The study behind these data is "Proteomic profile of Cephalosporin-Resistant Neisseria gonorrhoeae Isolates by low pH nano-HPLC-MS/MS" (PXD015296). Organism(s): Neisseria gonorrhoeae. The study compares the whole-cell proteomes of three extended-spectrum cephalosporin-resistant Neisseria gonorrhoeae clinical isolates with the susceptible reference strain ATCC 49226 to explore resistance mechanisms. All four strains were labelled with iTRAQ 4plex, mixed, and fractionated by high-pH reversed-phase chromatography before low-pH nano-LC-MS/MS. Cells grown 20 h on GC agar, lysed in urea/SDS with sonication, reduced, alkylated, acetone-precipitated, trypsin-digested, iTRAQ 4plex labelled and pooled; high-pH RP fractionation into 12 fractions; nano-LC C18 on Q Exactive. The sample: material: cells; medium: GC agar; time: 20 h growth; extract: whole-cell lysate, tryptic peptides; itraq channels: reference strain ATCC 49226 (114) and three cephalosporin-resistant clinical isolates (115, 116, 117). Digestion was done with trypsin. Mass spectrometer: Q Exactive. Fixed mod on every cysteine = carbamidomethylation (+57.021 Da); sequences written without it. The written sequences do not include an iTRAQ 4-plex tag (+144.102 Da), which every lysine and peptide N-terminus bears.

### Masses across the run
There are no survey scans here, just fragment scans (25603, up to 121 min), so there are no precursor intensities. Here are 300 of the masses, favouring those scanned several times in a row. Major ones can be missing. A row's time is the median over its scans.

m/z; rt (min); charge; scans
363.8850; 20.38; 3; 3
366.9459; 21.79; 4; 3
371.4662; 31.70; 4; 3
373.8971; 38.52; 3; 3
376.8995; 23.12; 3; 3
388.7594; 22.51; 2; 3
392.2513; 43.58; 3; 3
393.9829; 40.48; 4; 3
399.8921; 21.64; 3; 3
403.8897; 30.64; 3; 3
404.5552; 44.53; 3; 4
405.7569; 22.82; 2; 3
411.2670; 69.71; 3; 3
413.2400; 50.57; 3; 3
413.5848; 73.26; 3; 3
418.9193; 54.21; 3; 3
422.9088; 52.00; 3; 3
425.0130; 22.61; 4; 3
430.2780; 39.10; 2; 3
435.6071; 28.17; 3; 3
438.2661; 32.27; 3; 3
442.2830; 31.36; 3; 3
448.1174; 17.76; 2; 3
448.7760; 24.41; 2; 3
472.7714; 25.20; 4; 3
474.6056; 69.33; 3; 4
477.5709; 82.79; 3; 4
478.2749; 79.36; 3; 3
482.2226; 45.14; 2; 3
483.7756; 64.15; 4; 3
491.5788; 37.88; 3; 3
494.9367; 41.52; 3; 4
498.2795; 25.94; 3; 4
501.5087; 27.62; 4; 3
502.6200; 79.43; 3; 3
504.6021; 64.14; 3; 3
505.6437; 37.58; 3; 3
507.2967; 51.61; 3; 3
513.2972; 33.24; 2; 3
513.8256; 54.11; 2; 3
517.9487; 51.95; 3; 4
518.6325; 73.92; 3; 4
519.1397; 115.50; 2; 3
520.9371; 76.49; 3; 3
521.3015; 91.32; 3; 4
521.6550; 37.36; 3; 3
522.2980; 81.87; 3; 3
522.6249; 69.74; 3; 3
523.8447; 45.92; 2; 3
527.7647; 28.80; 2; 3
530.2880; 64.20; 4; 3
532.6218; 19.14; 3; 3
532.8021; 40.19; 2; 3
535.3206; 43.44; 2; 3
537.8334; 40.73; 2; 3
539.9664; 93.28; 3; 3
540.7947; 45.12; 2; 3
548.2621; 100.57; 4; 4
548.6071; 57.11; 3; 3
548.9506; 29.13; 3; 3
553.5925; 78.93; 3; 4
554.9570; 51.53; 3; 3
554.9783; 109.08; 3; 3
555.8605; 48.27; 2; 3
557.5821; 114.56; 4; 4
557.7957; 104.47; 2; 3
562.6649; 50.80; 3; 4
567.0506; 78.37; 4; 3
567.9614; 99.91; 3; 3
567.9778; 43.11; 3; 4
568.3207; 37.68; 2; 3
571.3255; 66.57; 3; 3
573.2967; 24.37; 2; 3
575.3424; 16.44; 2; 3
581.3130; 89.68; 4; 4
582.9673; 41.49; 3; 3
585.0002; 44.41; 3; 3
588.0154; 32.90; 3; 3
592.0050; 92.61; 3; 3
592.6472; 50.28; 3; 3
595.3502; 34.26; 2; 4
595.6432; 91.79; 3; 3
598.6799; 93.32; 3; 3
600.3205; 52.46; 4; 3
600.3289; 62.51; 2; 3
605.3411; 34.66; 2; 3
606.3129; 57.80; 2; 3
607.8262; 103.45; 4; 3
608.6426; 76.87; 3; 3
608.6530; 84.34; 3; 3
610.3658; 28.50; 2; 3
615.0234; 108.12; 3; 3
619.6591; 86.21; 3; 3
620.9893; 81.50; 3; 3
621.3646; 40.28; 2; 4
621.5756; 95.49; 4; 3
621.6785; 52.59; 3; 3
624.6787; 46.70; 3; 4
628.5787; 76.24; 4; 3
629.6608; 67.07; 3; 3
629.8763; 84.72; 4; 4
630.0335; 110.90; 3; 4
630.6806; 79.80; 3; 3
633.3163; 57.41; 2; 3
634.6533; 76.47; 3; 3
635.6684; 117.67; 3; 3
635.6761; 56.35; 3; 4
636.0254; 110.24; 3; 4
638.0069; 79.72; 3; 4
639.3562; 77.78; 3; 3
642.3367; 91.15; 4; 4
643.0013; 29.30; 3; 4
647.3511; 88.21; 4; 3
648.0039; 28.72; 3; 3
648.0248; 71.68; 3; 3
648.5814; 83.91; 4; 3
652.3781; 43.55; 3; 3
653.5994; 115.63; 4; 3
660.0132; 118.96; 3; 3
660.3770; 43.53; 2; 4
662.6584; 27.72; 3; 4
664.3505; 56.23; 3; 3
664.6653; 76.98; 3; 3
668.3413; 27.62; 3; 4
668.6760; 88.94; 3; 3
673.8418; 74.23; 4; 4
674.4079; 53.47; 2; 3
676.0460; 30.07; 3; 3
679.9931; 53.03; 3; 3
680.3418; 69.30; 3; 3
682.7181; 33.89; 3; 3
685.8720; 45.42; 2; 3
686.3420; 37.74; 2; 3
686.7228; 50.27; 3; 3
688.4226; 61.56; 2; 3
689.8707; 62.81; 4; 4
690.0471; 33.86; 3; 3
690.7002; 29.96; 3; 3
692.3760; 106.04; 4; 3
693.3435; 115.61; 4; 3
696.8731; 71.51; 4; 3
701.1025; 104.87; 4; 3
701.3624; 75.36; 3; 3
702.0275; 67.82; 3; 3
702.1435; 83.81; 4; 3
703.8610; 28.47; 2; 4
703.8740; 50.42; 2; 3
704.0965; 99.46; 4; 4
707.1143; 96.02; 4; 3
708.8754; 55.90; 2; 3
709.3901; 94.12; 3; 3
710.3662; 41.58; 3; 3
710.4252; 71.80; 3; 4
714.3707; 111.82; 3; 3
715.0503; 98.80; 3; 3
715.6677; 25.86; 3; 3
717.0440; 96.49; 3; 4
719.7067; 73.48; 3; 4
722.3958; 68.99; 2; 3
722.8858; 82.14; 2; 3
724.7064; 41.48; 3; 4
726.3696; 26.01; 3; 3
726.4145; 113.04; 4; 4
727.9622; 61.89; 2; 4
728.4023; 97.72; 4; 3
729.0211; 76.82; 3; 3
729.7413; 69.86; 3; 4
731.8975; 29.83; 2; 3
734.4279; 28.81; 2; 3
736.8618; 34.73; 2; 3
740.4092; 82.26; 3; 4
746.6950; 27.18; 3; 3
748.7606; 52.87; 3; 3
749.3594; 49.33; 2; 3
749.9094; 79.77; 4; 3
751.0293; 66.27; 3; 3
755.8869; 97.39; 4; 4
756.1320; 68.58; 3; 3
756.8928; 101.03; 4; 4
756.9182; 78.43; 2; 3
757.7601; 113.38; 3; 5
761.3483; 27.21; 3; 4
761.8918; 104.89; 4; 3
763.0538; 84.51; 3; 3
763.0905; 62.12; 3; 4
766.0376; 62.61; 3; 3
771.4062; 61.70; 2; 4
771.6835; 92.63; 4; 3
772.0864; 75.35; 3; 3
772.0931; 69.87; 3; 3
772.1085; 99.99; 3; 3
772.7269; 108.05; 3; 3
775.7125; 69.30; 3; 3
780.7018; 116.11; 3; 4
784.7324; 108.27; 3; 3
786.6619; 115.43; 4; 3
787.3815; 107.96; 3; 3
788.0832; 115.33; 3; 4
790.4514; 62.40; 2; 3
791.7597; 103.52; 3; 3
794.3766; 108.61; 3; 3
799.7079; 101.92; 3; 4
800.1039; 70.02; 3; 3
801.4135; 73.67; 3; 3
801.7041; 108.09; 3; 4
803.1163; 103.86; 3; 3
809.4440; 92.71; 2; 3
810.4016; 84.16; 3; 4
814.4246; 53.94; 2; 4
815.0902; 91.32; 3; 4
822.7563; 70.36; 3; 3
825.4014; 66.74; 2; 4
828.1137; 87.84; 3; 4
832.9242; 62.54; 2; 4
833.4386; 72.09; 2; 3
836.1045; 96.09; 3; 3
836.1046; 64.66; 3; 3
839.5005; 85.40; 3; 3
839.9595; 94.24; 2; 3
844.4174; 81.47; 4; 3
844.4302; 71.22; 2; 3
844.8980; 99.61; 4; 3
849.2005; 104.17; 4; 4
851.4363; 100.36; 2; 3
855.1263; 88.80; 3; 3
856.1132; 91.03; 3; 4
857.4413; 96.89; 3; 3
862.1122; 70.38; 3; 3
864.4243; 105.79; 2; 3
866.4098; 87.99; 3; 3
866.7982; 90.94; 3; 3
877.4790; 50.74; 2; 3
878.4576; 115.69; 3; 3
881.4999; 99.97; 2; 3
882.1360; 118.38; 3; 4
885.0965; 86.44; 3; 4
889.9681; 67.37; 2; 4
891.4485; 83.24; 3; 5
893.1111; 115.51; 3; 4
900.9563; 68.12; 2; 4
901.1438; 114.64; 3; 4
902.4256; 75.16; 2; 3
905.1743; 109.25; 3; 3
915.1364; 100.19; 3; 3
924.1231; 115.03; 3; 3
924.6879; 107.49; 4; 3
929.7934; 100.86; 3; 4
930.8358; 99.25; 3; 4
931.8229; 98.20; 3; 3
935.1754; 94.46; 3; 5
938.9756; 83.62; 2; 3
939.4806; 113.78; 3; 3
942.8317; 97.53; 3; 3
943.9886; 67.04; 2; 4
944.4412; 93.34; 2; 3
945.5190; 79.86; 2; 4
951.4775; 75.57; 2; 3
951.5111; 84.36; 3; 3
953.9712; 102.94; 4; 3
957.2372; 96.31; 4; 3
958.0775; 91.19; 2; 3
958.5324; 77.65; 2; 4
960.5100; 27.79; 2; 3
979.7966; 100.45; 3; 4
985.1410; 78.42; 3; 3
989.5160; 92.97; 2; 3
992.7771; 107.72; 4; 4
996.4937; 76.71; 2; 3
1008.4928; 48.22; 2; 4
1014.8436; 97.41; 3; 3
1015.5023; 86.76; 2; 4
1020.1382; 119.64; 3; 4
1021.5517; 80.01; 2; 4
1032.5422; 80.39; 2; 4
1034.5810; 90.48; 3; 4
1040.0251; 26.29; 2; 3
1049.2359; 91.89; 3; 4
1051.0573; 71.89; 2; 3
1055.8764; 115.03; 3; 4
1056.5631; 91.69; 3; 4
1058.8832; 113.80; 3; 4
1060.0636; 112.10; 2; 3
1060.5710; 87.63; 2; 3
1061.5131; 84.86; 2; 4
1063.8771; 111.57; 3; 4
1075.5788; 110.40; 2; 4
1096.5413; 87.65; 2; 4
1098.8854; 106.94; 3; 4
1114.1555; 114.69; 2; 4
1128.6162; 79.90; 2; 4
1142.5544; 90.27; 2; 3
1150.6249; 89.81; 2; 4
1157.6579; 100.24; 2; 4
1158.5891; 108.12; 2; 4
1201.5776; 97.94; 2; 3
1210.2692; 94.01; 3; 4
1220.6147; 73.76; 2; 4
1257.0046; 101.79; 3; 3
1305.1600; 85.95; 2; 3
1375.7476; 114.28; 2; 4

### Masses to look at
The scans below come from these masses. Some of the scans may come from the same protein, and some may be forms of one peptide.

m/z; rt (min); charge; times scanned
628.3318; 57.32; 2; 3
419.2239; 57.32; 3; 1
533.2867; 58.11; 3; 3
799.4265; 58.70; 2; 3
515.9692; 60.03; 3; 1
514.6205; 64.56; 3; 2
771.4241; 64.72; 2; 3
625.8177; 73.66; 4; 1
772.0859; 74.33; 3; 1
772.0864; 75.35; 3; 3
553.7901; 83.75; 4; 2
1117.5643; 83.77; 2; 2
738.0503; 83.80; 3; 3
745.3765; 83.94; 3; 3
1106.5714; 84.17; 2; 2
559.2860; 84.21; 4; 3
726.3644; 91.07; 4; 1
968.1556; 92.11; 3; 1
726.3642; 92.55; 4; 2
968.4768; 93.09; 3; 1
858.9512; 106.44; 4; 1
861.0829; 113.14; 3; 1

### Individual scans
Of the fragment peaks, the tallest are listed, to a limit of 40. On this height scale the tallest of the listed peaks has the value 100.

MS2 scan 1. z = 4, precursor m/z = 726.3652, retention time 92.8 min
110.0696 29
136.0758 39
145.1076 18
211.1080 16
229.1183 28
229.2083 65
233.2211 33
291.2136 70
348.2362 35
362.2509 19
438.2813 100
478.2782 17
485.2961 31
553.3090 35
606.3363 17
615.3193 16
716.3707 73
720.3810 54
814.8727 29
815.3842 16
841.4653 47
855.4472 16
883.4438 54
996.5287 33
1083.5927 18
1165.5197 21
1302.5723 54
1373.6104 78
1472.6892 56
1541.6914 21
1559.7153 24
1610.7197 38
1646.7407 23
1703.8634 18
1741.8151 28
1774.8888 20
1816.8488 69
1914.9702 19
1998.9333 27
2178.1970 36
Top hit: TENQENGTFHAVSSLGLSAVYDFK - probable
Source protein: Opacity protein opA58 (opaJ, Q04882) (or a close relative)
Peaks accounted for:
110.07	imm. H
136.08	imm. Y
145.11	cleaved tag
291.21	y1
438.28	y2
553.31	y3
716.37	y4
814.87	b14-H2O++
1165.52	b9
1302.57	b10
1373.61	b11
1472.69	b12
1541.69	b13-H2O
1559.72	b13
1646.74	b14
1741.82	b15-H2O
1816.85	b16

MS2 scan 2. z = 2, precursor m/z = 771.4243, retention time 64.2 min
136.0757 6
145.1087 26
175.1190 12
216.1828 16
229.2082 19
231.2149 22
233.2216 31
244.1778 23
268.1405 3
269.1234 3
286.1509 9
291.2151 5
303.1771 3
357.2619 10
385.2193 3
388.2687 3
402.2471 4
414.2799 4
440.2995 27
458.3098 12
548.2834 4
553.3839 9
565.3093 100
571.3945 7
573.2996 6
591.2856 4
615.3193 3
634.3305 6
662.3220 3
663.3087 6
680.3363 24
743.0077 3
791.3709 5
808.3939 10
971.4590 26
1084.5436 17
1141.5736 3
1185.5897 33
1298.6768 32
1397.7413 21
Top hit: VITLYQN(+0.98)YVQR - secure
Source protein: BON domain-containing protein (E8M63_05645, A0A1D3FAS8)
Peaks accounted for:
136.08	imm. Y
145.11	cleaved tag
175.12	y1
216.18	a1
244.18	b1
286.15	y2-NH3
303.18	y2
357.26	b2
385.22	y3-NH3
402.25	y3
440.30	b3-H2O
458.31	b3
548.28	y4-NH3
553.38	b4-H2O
565.31	y4
571.39	b4
663.31	y5-NH3
680.34	y5
791.37	y6-NH3
808.39	y6
971.46	y7
1084.54	y8
1185.59	y9
1298.68	y10

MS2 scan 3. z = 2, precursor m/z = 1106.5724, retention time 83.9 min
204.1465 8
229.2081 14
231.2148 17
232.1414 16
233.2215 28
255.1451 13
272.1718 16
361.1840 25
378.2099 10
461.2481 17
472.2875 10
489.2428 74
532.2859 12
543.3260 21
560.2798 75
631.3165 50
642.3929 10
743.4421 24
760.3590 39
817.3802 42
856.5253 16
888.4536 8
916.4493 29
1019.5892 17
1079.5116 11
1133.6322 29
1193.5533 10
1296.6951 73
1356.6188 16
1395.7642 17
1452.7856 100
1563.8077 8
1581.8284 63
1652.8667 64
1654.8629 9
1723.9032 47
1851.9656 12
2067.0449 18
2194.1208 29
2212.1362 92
Top hit: SEQAAEGVYNYITVASLPR - secure
Source protein: BON domain-containing protein (E8M63_05645, A0A1D3FAS8)
Peaks accounted for:
204.15	a1
232.14	b1
255.15	y2-NH3
272.17	y2
361.18	b2
461.25	a3
472.29	y4
489.24	b3
532.29	a4
543.33	y5
560.28	b4
631.32	b5
642.39	y6
743.44	y7
760.36	b6
817.38	b7
856.53	y8
888.45	a8
916.45	b8
1019.59	y9
1079.51	b9
1133.63	y10
1193.55	b10
1296.70	y11
1356.62	b11
1395.76	y12
1452.79	y13
1563.81	y14-H2O
1581.83	y14
1652.87	y15
1723.90	y16
1851.97	y17
2212.14	prec

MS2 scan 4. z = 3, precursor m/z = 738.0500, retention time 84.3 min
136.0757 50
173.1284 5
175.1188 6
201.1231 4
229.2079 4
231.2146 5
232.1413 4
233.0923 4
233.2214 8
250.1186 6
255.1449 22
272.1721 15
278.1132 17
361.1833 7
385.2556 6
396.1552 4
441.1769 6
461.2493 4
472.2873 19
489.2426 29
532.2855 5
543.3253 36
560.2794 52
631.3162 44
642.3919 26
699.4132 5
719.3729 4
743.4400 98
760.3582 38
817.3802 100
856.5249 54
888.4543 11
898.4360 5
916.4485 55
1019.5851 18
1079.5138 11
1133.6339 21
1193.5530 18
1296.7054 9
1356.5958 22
The same neutral mass as scan 3, in a different charge state and at about the same time. The peaks in common include scan 3's y4, y5, y6, y7, y8, y9, y10 and y11.
Top hit: SEQAAEGVYNYITVASLPR - secure
Source protein: BON domain-containing protein (E8M63_05645, A0A1D3FAS8)
Peaks accounted for:
136.08	imm. Y
173.13	internal-TV-CO
175.12	y1
201.12	internal-TV
232.14	b1
250.12	internal-YN-CO
255.14	y2-NH3
272.17	y2
278.11	internal-YN
361.18	b2
385.26	y3
441.18	internal-YNY
461.25	a3
472.29	y4
489.24	b3
532.29	a4
543.33	y5
560.28	b4
631.32	b5
642.39	y6
743.44	y7
760.36	b6
817.38	b7
856.52	y8
888.45	a8
898.44	b8-H2O
916.45	b8
1019.59	y9
1079.51	b9
1133.63	y10
1193.55	b10
1296.71	y11

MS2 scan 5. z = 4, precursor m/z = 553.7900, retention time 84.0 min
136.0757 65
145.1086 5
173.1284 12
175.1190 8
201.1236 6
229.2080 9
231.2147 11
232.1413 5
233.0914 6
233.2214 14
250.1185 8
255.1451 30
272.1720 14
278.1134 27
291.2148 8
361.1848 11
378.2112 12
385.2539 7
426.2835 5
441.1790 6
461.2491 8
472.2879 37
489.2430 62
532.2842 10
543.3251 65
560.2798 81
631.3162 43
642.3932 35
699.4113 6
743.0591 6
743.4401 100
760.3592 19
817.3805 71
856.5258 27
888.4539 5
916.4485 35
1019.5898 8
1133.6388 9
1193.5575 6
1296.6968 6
The same neutral mass as scan 3, in a different charge state and at about the same time. Recurring here: scan 3's y4, y5, y6, y7, y8, y9, y10 and y11.
Top hit: SEQAAEGVYNYITVASLPR - secure
Source protein: BON domain-containing protein (E8M63_05645, A0A1D3FAS8)
Peaks accounted for:
136.08	imm. Y
145.11	cleaved tag
173.13	internal-TV-CO
175.12	y1
201.12	internal-TV
232.14	b1
250.12	internal-YN-CO
255.15	y2-NH3
272.17	y2
278.11	internal-YN
361.18	b2
385.25	y3
441.18	internal-YNY
461.25	a3
472.29	y4
489.24	b3
532.28	a4
543.33	y5
560.28	b4
631.32	b5
642.39	y6
743.44	y7
760.36	b6
817.38	b7
856.53	y8
888.45	a8
916.45	b8
1019.59	y9
1133.64	y10
1193.56	b10
1296.70	y11

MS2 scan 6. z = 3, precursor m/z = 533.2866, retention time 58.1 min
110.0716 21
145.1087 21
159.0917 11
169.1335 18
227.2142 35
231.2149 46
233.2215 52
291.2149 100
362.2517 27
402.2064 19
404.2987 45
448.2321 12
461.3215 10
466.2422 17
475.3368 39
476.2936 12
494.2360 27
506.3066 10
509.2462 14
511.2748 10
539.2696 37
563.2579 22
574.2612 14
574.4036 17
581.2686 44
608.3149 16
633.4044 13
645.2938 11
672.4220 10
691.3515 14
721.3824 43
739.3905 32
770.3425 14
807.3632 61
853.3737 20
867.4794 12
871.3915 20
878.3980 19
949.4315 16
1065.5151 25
Top hit: GYTPQISVVGYNR - probable
Source protein: BON domain-containing protein (E8M63_05645, A0A1D3FAS8)
Peaks accounted for:
145.11	cleaved tag
448.23	b3-H2O
466.24	b3
509.25	y4
608.31	y5
691.35	b5
Apparently also in the isolation window: DAAHLSLIATVAK [z=3] - y1 291.21, y2 362.25, y3 461.32, b4 539.27, y5 633.40, b6 739.39

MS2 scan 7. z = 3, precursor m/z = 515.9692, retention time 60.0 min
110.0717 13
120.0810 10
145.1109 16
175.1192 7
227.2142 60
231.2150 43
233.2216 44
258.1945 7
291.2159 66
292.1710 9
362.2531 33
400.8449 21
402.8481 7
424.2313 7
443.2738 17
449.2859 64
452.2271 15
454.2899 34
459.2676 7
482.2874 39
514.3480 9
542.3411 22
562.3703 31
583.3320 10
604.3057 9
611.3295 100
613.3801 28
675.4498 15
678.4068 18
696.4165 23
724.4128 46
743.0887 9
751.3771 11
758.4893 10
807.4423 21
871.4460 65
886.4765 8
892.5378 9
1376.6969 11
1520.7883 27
Top hit: LSHEIM(+15.99)LLSAK - secure
Source protein: ATP-binding cassette domain-containing protein (ssuB, A0AAX2TS82)
Peaks accounted for:
110.07	imm. H
145.11	cleaved tag
258.19	b1
291.22	y1
362.25	y2
449.29	y3
454.29	a3
482.29	b3
562.37	y4
583.33	a4
611.33	b4
675.45	y5
696.42	a5
724.41	b5
758.49	y6-CH4SO
871.45	b6

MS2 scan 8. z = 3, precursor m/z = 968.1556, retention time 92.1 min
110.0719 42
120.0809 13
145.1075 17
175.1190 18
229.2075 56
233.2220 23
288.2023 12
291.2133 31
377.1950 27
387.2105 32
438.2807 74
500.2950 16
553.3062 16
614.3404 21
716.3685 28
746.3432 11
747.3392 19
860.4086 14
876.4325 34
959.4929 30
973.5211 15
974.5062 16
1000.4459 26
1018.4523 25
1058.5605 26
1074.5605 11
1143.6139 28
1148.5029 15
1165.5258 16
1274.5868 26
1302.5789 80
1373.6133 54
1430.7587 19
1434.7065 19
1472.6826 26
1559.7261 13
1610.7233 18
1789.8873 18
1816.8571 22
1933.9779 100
The same neutral mass as scan 1, at another charge. Recurring here: that scan's b11, b12, b13, b16, y1, y2, y3 and y4.
Top hit: TENQENGTFHAVSSLGLSAVYDFK - secure
Source protein: Opacity protein opA58 (opaJ, Q04882) (or a close relative)
Peaks accounted for:
110.07	imm. H
120.08	imm. F
145.11	cleaved tag
291.21	y1
438.28	y2
553.31	y3
716.37	y4
746.34	b5
973.52	y7
1000.45	b8-H2O
1018.45	b8
1143.61	y9
1148.50	b9-NH3
1165.53	b9
1274.59	a10
1302.58	b10
1373.61	b11
1430.76	y12
1472.68	b12
1559.73	b13
1816.86	b16
Apparently also in the isolation window: AGNLNFDVVIASPDAMR [z=2] - y1 175.12, y3 377.20, b3 387.21, b4 500.30, b5 614.34, y7 747.34, b7 876.43, y9 959.49, y10 1058.56, b9 1074.56, y13 1434.71

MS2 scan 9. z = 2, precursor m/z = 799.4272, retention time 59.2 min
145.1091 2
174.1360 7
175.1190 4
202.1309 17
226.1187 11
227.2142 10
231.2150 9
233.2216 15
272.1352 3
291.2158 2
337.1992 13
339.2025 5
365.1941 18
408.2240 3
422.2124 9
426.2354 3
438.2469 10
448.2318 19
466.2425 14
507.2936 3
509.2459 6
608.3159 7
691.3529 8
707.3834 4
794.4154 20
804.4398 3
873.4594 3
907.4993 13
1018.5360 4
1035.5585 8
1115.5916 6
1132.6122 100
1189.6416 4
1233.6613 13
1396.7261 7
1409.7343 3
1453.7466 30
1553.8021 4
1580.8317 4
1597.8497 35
Same neutral mass as scan 6, at another charge. Recurring here: that scan's b3, b5, y4 and y5.
Top hit: GYTPQISVVGYNR - secure
Source protein: BON domain-containing protein (E8M63_05645, A0A1D3FAS8)
Peaks accounted for:
145.11	cleaved tag
174.14	a1
175.12	y1
202.13	b1
226.12	internal-PQ
272.14	y2-NH3
337.20	a2
339.20	internal-PQI
365.19	b2
426.24	internal-PQIS
438.25	a3
448.23	b3-H2O
466.24	b3
509.25	y4
608.32	y5
691.35	b5
707.38	y6
794.42	y7
804.44	b6
873.46	b7-H2O
907.50	y8
1018.54	y9-NH3
1035.56	y9
1115.59	y10-NH3
1132.61	y10
1233.66	y11
1396.73	y12
1597.85	prec

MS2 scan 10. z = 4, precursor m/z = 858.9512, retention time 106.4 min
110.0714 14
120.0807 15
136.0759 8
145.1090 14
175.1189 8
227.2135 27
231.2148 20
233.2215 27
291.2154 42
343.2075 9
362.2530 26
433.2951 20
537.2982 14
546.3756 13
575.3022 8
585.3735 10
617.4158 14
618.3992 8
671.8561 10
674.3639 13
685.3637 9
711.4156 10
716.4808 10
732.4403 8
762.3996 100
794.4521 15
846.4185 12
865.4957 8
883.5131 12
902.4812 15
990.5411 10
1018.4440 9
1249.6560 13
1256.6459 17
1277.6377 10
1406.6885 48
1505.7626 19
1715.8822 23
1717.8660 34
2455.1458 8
Top hit: LPENLTAMQNIAIFM(+15.99)DNPDEGEIVALAAK - probable
Source protein: ATP-binding cassette domain-containing protein (ssuB, A0AAX2TS82)
Peaks accounted for:
120.08	imm. F
145.11	cleaved tag
291.22	y1
362.25	y2
433.30	y3
546.38	y4
617.42	y5
711.42	b5
716.48	y6
794.45	b6-H2O
865.50	b7-H2O
1256.65	b10

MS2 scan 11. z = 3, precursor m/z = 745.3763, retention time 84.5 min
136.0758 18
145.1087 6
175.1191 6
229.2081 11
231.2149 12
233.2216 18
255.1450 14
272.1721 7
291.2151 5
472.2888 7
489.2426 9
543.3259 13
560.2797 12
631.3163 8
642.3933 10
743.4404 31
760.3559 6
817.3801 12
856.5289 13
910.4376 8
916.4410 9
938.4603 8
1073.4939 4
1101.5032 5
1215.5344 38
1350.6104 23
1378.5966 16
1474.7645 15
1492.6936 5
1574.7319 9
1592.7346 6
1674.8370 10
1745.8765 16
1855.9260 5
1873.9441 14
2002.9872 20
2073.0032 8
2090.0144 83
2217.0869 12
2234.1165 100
Top hit: no confident match

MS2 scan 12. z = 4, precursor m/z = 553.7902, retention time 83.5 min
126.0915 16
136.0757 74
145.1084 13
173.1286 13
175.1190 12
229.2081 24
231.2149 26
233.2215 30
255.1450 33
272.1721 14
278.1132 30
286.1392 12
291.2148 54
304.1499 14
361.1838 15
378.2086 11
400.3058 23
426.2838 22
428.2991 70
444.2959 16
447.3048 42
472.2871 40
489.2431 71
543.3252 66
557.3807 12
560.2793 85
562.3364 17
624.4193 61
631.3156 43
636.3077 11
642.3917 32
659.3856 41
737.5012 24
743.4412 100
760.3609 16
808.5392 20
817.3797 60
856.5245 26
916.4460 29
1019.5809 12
Same precursor as scan 5. The peaks in common include scan 5's y1, y2, y4, y5, y6, y7, y8 and y9.
Top hit: SEQAAEGVYNYITVASLPR - secure
Source protein: BON domain-containing protein (E8M63_05645, A0A1D3FAS8)
Peaks accounted for:
136.08	imm. Y
145.11	cleaved tag
175.12	y1
255.15	y2-NH3
272.17	y2
278.11	internal-YN
286.14	internal-EGV
361.18	b2
472.29	y4
489.24	b3
543.33	y5
560.28	b4
631.32	b5
642.39	y6
743.44	y7
760.36	b6
817.38	b7
856.52	y8
916.45	b8
1019.58	y9

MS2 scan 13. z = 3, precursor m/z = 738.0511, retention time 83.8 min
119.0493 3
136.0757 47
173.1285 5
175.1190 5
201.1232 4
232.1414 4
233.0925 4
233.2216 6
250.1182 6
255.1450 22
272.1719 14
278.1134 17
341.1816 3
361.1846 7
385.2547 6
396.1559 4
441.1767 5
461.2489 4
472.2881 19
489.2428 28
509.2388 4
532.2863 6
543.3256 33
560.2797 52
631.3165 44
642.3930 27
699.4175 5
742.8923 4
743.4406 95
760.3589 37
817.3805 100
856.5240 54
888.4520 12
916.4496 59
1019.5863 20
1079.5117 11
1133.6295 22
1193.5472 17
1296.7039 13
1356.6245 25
The same neutral mass as scan 12, in a different charge state and at about the same time. Recurring here: scan 12's y1, y2, y4, y5, y6, y7, y8 and y9.
Top hit: SEQAAEGVYNYITVASLPR - secure
Source protein: BON domain-containing protein (E8M63_05645, A0A1D3FAS8)
Peaks accounted for:
136.08	imm. Y
173.13	internal-TV-CO
175.12	y1
201.12	internal-TV
232.14	b1
250.12	internal-YN-CO
255.15	y2-NH3
272.17	y2
278.11	internal-YN
361.18	b2
385.25	y3
441.18	internal-YNY
461.25	a3
472.29	y4
489.24	b3
532.29	a4
543.33	y5
560.28	b4
631.32	b5
642.39	y6
743.44	y7
760.36	b6
817.38	b7
856.52	y8
888.45	a8
916.45	b8
1019.59	y9
1079.51	b9
1133.63	y10
1193.55	b10
1296.70	y11
1356.62	b11

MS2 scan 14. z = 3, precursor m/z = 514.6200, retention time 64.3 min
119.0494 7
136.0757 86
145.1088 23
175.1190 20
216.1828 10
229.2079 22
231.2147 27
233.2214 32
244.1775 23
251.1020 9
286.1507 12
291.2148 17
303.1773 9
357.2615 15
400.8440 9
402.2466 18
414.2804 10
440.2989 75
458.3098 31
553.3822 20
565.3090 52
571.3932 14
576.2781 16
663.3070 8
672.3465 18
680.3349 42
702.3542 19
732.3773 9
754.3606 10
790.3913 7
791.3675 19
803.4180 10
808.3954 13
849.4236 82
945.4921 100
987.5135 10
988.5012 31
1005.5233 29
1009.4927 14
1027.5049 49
Same neutral mass as scan 2, in a different charge state and at about the same time. Recurring here: that scan's b3, b4, y1, y2, y3, y4, y5 and y6.
Top hit: VITLYQN(+0.98)YVQR - probable
Source protein: BON domain-containing protein (E8M63_05645, A0A1D3FAS8)
Peaks accounted for:
136.08	imm. Y
145.11	cleaved tag
175.12	y1
216.18	a1
244.18	b1
286.15	y2-NH3
303.18	y2
357.26	b2
402.25	y3
440.30	b3-H2O
458.31	b3
553.38	b4-H2O
565.31	y4
571.39	b4
663.31	y5-NH3
680.33	y5
791.37	y6-NH3
808.40	y6

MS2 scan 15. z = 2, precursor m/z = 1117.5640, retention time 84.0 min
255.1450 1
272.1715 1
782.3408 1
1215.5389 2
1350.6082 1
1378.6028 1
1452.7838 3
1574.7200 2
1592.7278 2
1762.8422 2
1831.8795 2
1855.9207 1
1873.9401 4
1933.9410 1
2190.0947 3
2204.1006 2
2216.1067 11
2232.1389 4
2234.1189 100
Top hit: SEQAAEGVYNYITVASLPR plus a sodium ion in place of a proton (+21.982 Da), site not determined - uncertain
Source protein: BON domain-containing protein (E8M63_05645, A0A1D3FAS8), if the peptide is right
Peaks accounted for:
255.15	y2-NH3
272.17	y2
782.34	b6
1215.54	b10
1350.61	a11
1378.60	b11
1452.78	y13
1574.72	b13-H2O
1592.73	b13
1762.84	b15
1855.92	y17-H2O
1873.94	y17
2234.12	prec

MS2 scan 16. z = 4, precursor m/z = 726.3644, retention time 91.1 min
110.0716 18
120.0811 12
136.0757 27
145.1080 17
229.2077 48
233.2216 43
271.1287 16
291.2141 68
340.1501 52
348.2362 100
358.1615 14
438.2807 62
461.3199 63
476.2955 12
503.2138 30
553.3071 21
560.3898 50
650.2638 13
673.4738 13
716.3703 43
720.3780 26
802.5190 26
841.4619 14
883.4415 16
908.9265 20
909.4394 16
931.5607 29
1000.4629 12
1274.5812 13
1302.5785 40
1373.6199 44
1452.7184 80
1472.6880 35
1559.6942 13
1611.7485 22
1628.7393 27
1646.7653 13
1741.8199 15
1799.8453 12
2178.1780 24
The same precursor as scan 1, but 2 min earlier. The peaks in common include that scan's b11, b12, b13, b14, y1, y2, y3 and y4.
Top hit: TENQENGTFHAVSSLGLSAVYDFK - probable
Source protein: Opacity protein opA58 (opaJ, Q04882) (or a close relative)
Peaks accounted for:
110.07	imm. H
120.08	imm. F
136.08	imm. Y
145.11	cleaved tag
291.21	y1
438.28	y2
553.31	y3
716.37	y4
908.93	b16++
1274.58	a10
1302.58	b10
1373.62	b11
1472.69	b12
1559.69	b13
1628.74	b14-H2O
1646.77	b14
1741.82	b15-H2O
1799.85	b16-NH3

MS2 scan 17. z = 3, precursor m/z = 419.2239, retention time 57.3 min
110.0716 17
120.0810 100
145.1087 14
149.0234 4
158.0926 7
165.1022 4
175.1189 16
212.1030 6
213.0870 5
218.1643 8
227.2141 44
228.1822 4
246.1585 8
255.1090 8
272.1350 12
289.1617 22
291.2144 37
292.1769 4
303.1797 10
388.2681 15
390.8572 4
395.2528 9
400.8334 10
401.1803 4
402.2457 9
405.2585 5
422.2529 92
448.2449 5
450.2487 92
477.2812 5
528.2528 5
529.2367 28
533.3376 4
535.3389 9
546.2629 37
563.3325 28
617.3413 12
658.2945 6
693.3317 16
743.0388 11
Top hit: TGFLFQENR - secure
Source protein: ATP-binding cassette domain-containing protein (ssuB, A0AAX2TS82)
Peaks accounted for:
120.08	imm. F
145.11	cleaved tag
158.09	y1-NH3
175.12	y1
218.16	a1
246.16	b1
272.14	y2-NH3
289.16	y2
303.18	b2
401.18	y3-NH3
422.25	a3
450.25	b3
528.25	y4-H2O
529.24	y4-NH3
535.34	a4
546.26	y4
563.33	b4
693.33	y5

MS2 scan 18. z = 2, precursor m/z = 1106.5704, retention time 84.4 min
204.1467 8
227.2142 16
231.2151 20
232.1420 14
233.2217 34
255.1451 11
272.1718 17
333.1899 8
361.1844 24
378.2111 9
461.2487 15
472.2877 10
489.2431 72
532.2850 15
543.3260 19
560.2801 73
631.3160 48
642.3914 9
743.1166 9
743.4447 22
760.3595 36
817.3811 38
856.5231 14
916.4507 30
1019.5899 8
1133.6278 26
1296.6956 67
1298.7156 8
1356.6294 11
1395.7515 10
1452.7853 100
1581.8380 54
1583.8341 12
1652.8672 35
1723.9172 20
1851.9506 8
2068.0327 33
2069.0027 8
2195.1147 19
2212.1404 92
Same neutral mass as scan 4, at another charge and at about the same time. Recurring here: that scan's y4, y5, y6, y7, y8, y9, y10 and y11.
Top hit: SEQAAEGVYNYITVASLPR - secure
Source protein: BON domain-containing protein (E8M63_05645, A0A1D3FAS8)
Peaks accounted for:
204.15	a1
232.14	b1
255.15	y2-NH3
272.17	y2
333.19	a2
361.18	b2
461.25	a3
472.29	y4
489.24	b3
532.29	a4
543.33	y5
560.28	b4
631.32	b5
642.39	y6
743.44	y7
760.36	b6
817.38	b7
856.52	y8
916.45	b8
1019.59	y9
1133.63	y10
1296.70	y11
1356.63	b11
1395.75	y12
1452.79	y13
1581.84	y14
1652.87	y15
1723.92	y16
1851.95	y17
2212.14	prec

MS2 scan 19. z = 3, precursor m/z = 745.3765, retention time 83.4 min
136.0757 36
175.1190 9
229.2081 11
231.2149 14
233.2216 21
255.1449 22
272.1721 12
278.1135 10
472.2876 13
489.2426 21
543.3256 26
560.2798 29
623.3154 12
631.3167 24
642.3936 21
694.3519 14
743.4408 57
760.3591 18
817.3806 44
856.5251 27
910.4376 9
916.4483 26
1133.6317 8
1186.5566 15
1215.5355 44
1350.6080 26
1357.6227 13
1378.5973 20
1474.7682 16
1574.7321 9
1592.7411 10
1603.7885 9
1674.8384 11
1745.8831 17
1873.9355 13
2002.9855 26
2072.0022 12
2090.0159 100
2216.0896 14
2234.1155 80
Top hit: unknown

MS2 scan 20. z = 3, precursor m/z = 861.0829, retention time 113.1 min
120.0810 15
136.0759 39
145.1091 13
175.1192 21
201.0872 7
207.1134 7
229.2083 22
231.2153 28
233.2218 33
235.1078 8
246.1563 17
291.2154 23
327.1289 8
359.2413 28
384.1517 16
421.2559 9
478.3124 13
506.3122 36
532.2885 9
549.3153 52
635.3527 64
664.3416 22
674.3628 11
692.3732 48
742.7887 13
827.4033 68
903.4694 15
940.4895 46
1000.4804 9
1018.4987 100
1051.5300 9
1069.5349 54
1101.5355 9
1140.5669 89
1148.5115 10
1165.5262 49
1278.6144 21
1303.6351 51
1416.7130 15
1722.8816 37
Top hit: TIFEGPNDM(+15.99)LYAEIYDQFVR - secure
Source protein: Oxidoreductase (WHOF_00663, A0AB74E9S3)
Peaks accounted for:
120.08	imm. F
136.08	imm. Y
145.11	cleaved tag
175.12	y1
201.09	internal-AE
207.11	internal-YA-CO
235.11	internal-YA
246.16	b1
327.13	internal-PND
359.24	b2
384.15	internal-GPND
421.26	y3
478.31	a3
506.31	b3
532.29	y4-NH3
549.32	y4
635.35	b4
664.34	y5
674.36	b5-H2O
692.37	b5
827.40	y6
903.47	b7
940.49	y7
1000.48	b8-H2O
1018.50	b8
1051.53	y8-H2O
1069.53	y8
1101.54	b9-CH4SO
1140.57	y9
1148.51	b9-NH3
1165.53	b9
1278.61	b10
1303.64	y10
1416.71	y11

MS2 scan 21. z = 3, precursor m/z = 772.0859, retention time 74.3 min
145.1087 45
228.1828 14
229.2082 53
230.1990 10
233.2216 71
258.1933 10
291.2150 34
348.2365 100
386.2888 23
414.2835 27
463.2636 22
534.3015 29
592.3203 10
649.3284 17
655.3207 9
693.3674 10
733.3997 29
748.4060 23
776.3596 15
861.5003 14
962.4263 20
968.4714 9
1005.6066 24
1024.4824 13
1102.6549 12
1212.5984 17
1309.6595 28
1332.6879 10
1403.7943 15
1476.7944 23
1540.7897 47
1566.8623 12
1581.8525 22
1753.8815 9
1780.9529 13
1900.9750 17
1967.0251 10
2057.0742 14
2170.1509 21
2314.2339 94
Top hit: IGVFGDKPPFGYVDANGK via the M+1 peak - favoured
Source protein: ABC transporter periplasmic binding protein, amino acid (artJ_2, A0A378W3N2), if the peptide is right
Peaks accounted for:
145.11	cleaved tag
230.20	a1
258.19	b1
291.22	y1
348.24	y2
386.29	a3
414.28	b3
592.32	internal-FGDK
733.40	b6
1005.61	b7
1102.65	b8
1403.79	b11
1566.86	b12
1780.95	b14

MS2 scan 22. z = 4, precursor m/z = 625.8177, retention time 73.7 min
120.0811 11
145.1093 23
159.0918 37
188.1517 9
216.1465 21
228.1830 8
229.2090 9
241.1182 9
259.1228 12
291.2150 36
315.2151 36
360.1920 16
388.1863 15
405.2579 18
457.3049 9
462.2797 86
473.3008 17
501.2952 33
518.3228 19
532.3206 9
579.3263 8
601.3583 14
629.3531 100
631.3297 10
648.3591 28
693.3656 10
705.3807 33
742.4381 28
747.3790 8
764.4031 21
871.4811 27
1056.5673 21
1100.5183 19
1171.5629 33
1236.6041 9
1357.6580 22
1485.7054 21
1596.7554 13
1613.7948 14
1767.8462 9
Top hit: none found

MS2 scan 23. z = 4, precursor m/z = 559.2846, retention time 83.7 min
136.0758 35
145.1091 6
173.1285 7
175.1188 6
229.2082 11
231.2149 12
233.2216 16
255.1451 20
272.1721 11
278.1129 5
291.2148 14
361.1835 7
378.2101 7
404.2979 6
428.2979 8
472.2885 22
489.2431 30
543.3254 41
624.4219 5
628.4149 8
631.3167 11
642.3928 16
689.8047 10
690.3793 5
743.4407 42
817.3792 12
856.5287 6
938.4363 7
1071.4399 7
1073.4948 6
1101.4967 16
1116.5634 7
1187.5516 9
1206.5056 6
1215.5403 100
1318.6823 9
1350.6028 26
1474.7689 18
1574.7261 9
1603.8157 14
Top hit: none found

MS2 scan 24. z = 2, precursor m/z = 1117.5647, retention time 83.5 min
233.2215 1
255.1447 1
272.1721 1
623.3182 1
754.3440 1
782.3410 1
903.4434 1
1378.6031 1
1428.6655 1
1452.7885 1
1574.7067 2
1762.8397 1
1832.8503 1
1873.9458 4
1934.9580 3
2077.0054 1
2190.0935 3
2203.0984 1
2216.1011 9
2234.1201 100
Top hit: SEQAAEGVYNYITVASLPR, carrying a sodium ion in place of a proton (+21.982 Da) at an undetermined site - uncertain
Source protein: BON domain-containing protein (E8M63_05645, A0A1D3FAS8), if the peptide is right
Peaks accounted for:
255.14	y2-NH3
272.17	y2
754.34	a6
782.34	b6
1378.60	b11
1452.79	y13
1762.84	b15
1832.85	b16-NH3
1873.95	y17
2234.12	prec

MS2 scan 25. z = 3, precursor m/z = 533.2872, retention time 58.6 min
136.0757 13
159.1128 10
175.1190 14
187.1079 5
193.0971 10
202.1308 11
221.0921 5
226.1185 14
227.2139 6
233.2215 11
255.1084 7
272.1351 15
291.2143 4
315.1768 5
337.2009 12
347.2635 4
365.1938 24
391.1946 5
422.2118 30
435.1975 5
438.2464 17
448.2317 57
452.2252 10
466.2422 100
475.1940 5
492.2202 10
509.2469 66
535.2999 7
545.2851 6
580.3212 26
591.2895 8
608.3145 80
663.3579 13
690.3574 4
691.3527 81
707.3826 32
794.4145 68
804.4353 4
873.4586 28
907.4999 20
Same neutral mass as scan 9, in a different charge state. The peaks in common include scan 9's b5, b6, y1, y4, y5, y6, y7 and y8.
Top hit: GYTPQISVVGYNR - secure
Source protein: BON domain-containing protein (E8M63_05645, A0A1D3FAS8)
Peaks accounted for:
136.08	imm. Y
159.11	internal-SV-CO
175.12	y1
187.11	internal-SV
193.10	internal-GY-CO
202.13	b1
221.09	internal-GY
226.12	internal-PQ
272.14	y2-NH3
337.20	a2
365.19	b2
435.20	y3-NH3
438.25	a3
448.23	b3-H2O
452.23	y3
466.24	b3
492.22	y4-NH3
509.25	y4
545.29	b4-H2O
591.29	y5-NH3
608.31	y5
663.36	a5
690.36	y6-NH3
691.35	b5
707.38	y6
794.41	y7
804.44	b6
873.46	b7-H2O
907.50	y8

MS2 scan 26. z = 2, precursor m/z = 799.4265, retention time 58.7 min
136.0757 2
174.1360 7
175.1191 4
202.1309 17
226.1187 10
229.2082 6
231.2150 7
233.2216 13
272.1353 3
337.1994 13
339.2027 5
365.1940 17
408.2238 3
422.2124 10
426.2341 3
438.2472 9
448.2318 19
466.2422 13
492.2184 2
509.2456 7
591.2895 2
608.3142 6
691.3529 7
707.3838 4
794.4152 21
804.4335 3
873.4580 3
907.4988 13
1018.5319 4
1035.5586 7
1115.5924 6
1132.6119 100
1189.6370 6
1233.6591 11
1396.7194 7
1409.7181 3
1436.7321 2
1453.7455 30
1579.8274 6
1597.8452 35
The same neutral mass as scan 6, in a different charge state. Recurring here: that scan's b3, b5, y4 and y5.
Top hit: GYTPQISVVGYNR - secure
Source protein: BON domain-containing protein (E8M63_05645, A0A1D3FAS8)
Peaks accounted for:
136.08	imm. Y
174.14	a1
175.12	y1
202.13	b1
226.12	internal-PQ
272.14	y2-NH3
337.20	a2
339.20	internal-PQI
365.19	b2
426.23	internal-PQIS
438.25	a3
448.23	b3-H2O
466.24	b3
492.22	y4-NH3
509.25	y4
591.29	y5-NH3
608.31	y5
691.35	b5
707.38	y6
794.42	y7
804.43	b6
873.46	b7-H2O
907.50	y8
1018.53	y9-NH3
1035.56	y9
1115.59	y10-NH3
1132.61	y10
1233.66	y11
1396.72	y12
1597.85	prec

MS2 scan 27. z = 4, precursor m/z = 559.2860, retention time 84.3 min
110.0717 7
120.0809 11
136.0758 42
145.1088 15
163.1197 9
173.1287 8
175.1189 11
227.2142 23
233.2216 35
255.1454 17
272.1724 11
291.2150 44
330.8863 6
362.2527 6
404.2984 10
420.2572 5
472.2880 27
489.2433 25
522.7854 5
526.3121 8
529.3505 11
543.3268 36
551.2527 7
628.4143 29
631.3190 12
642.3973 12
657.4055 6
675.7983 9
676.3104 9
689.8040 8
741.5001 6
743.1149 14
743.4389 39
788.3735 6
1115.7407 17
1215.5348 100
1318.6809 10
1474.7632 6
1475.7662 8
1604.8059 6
Top hit: none found

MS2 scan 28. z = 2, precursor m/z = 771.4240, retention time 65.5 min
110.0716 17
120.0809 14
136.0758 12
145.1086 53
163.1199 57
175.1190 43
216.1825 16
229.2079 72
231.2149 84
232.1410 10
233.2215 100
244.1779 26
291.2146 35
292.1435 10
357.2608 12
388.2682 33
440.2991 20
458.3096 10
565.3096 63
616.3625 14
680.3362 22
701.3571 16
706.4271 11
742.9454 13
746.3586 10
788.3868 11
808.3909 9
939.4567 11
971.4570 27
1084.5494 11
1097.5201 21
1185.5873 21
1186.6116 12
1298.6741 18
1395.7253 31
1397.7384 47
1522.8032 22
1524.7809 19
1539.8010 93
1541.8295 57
Same precursor as scan 2. The peaks in common include scan 2's y1, y4, y5, y6, y7, y8, y9 and y10.
Top hit: VITLYQN(+0.98)YVQR - secure
Source protein: BON domain-containing protein (E8M63_05645, A0A1D3FAS8)
Peaks accounted for:
136.08	imm. Y
145.11	cleaved tag
175.12	y1
216.18	a1
244.18	b1
357.26	b2
440.30	b3-H2O
458.31	b3
565.31	y4
680.34	y5
808.39	y6
971.46	y7
1084.55	y8
1185.59	y9
1298.67	y10

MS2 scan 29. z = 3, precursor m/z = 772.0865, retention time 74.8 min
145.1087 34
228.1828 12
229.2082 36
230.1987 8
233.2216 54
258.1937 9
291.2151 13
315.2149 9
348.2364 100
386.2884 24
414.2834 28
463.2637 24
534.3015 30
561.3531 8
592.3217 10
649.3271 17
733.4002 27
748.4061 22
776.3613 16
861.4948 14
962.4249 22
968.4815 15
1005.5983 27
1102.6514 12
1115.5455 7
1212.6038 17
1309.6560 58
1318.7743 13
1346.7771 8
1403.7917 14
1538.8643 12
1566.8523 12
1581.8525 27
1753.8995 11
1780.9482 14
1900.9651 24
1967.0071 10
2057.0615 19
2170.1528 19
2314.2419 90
Top hit: IGVFGDKPPFGYVDANGK via the M+1 peak - probable
Source protein: ABC transporter periplasmic binding protein, amino acid (artJ_2, A0A378W3N2)
Peaks accounted for:
145.11	cleaved tag
230.20	a1
258.19	b1
291.22	y1
315.21	b2
348.24	y2
386.29	a3
414.28	b3
561.35	b4
592.32	internal-FGDK
733.40	b6
1005.60	b7
1102.65	b8
1318.77	a10
1346.78	b10
1403.79	b11
1538.86	a12
1566.85	b12
1780.95	b14

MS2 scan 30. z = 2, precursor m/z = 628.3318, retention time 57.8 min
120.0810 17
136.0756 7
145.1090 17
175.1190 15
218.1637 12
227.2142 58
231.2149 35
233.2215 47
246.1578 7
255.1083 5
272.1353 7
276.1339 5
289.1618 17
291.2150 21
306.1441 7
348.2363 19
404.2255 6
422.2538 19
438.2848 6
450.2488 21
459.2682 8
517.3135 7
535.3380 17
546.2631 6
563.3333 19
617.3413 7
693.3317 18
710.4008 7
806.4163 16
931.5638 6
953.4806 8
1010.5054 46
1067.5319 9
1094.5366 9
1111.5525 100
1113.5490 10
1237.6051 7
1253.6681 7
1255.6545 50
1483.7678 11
The same neutral mass as scan 17, at another charge. The peaks in common include that scan's b1, b3, b4, y1, y2, y4 and y5.
Top hit: TGFLFQENR - secure
Source protein: ATP-binding cassette domain-containing protein (ssuB, A0AAX2TS82)
Peaks accounted for:
120.08	imm. F
145.11	cleaved tag
175.12	y1
218.16	a1
246.16	b1
272.14	y2-NH3
289.16	y2
422.25	a3
450.25	b3
535.34	a4
546.26	y4
563.33	b4
693.33	y5
710.40	b5
806.42	y6
953.48	y7
1010.51	y8
1255.65	prec

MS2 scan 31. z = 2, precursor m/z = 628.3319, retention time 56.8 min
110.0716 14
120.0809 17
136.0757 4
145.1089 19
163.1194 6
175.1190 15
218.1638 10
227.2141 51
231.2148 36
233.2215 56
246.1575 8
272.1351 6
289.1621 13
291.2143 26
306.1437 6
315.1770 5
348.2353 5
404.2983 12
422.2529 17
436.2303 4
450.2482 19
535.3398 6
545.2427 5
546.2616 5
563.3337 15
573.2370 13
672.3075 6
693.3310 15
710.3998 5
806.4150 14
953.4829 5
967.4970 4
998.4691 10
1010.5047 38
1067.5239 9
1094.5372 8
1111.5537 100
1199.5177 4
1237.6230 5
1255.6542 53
The same precursor as scan 30. Recurring here: scan 30's b5, y1, y2, y4, y5, y6, y7 and y8.
Top hit: TGFLFQENR - secure
Source protein: ATP-binding cassette domain-containing protein (ssuB, A0AAX2TS82)
Peaks accounted for:
120.08	imm. F
145.11	cleaved tag
175.12	y1
218.16	a1
246.16	b1
272.14	y2-NH3
289.16	y2
422.25	a3
450.25	b3
535.34	a4
546.26	y4
563.33	b4
693.33	y5
710.40	b5
806.42	y6
953.48	y7
967.50	b7
1010.50	y8
1255.65	prec

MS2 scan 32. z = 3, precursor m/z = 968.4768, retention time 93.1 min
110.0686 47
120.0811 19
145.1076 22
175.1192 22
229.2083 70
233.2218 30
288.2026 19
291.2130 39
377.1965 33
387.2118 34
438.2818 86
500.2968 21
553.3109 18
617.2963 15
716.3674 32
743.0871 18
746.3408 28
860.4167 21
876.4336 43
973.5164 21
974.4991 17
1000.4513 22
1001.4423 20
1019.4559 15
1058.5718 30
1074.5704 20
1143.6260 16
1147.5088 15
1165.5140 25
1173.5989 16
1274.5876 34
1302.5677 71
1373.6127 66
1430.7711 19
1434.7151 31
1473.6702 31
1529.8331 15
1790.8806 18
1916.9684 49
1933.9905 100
Top hit: TENQENGTFHAVSSLGLSAVYDFK via the M+1 peak - probable
Source protein: Opacity protein opA58 (opaJ, Q04882) (or a close relative)
Peaks accounted for:
110.07	imm. H
120.08	imm. F
145.11	cleaved tag
291.21	y1
438.28	y2
553.31	y3
617.30	b4
716.37	y4
746.34	b5
973.52	y7
1000.45	b8-H2O
1001.44	b8-NH3
1143.63	y9
1147.51	b9-H2O
1165.51	b9
1274.59	a10
1302.57	b10
1373.61	b11
1430.77	y12
1529.83	y13

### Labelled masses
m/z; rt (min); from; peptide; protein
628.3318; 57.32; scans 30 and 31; TGFLFQENR; ssuB
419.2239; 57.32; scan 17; TGFLFQENR; ssuB
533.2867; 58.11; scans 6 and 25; GYTPQISVVGYNR; BON domain-containing protein (A0A1D3FAS8)
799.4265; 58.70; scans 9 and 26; GYTPQISVVGYNR; BON domain-containing protein (A0A1D3FAS8)
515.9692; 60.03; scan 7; LSHEIM(+15.99)LLSAK; ssuB
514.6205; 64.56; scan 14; VITLYQN(+0.98)YVQR; BON domain-containing protein (A0A1D3FAS8)
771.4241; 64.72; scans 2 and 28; VITLYQN(+0.98)YVQR; BON domain-containing protein (A0A1D3FAS8)
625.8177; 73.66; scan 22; unknown; -
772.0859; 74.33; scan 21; IGVFGDKPPFGYVDANGK via the M+1 peak (uncertain); ABC transporter periplasmic binding protein, amino acid (A0A378W3N2), if the peptide is right
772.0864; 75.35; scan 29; IGVFGDKPPFGYVDANGK via the M+1 peak; ABC transporter periplasmic binding protein, amino acid (A0A378W3N2)
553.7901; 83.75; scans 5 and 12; SEQAAEGVYNYITVASLPR; BON domain-containing protein (A0A1D3FAS8)
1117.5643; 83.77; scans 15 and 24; SEQAAEGVYNYITVASLPR with a sodium ion in place of a proton (+21.982 Da) (unlocalised) (only a guess); BON domain-containing protein (A0A1D3FAS8), if the peptide is right
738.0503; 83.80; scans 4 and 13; SEQAAEGVYNYITVASLPR; BON domain-containing protein (A0A1D3FAS8)
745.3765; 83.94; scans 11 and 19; unknown; -
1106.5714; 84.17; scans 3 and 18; SEQAAEGVYNYITVASLPR; BON domain-containing protein (A0A1D3FAS8)
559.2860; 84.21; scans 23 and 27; unknown; -
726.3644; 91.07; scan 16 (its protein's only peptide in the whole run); TENQENGTFHAVSSLGLSAVYDFK; opaJ (or a close relative) (rests on one peptide)
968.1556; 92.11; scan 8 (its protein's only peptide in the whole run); TENQENGTFHAVSSLGLSAVYDFK; opaJ (or a close relative) (rests on one peptide)
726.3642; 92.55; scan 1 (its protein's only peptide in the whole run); TENQENGTFHAVSSLGLSAVYDFK; opaJ (or a close relative) (rests on one peptide)
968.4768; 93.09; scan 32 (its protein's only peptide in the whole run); TENQENGTFHAVSSLGLSAVYDFK via the M+1 peak; opaJ (or a close relative) (rests on one peptide)
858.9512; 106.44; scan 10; LPENLTAMQNIAIFM(+15.99)DNPDEGEIVALAAK; ssuB
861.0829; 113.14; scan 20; TIFEGPNDM(+15.99)LYAEIYDQFVR; Oxidoreductase (A0AB74E9S3)

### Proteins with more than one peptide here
- Scans 2, 3, 4, 5, 6, 9, 12, 13, 14, 18, 25, 26 and 28: 3 peptides of BON domain-containing protein (E8M63_05645, A0A1D3FAS8). These scans cover residues 73-85, 108-126 and 192-202 of its 202 residues. Scans 15 and 24 may belong here too.
- Scans 7, 10, 17, 30 and 31: 3 peptides of ATP-binding cassette domain-containing protein (ssuB, A0AAX2TS82). These scans cover residues 66-103 and 184-194 of its 231 residues.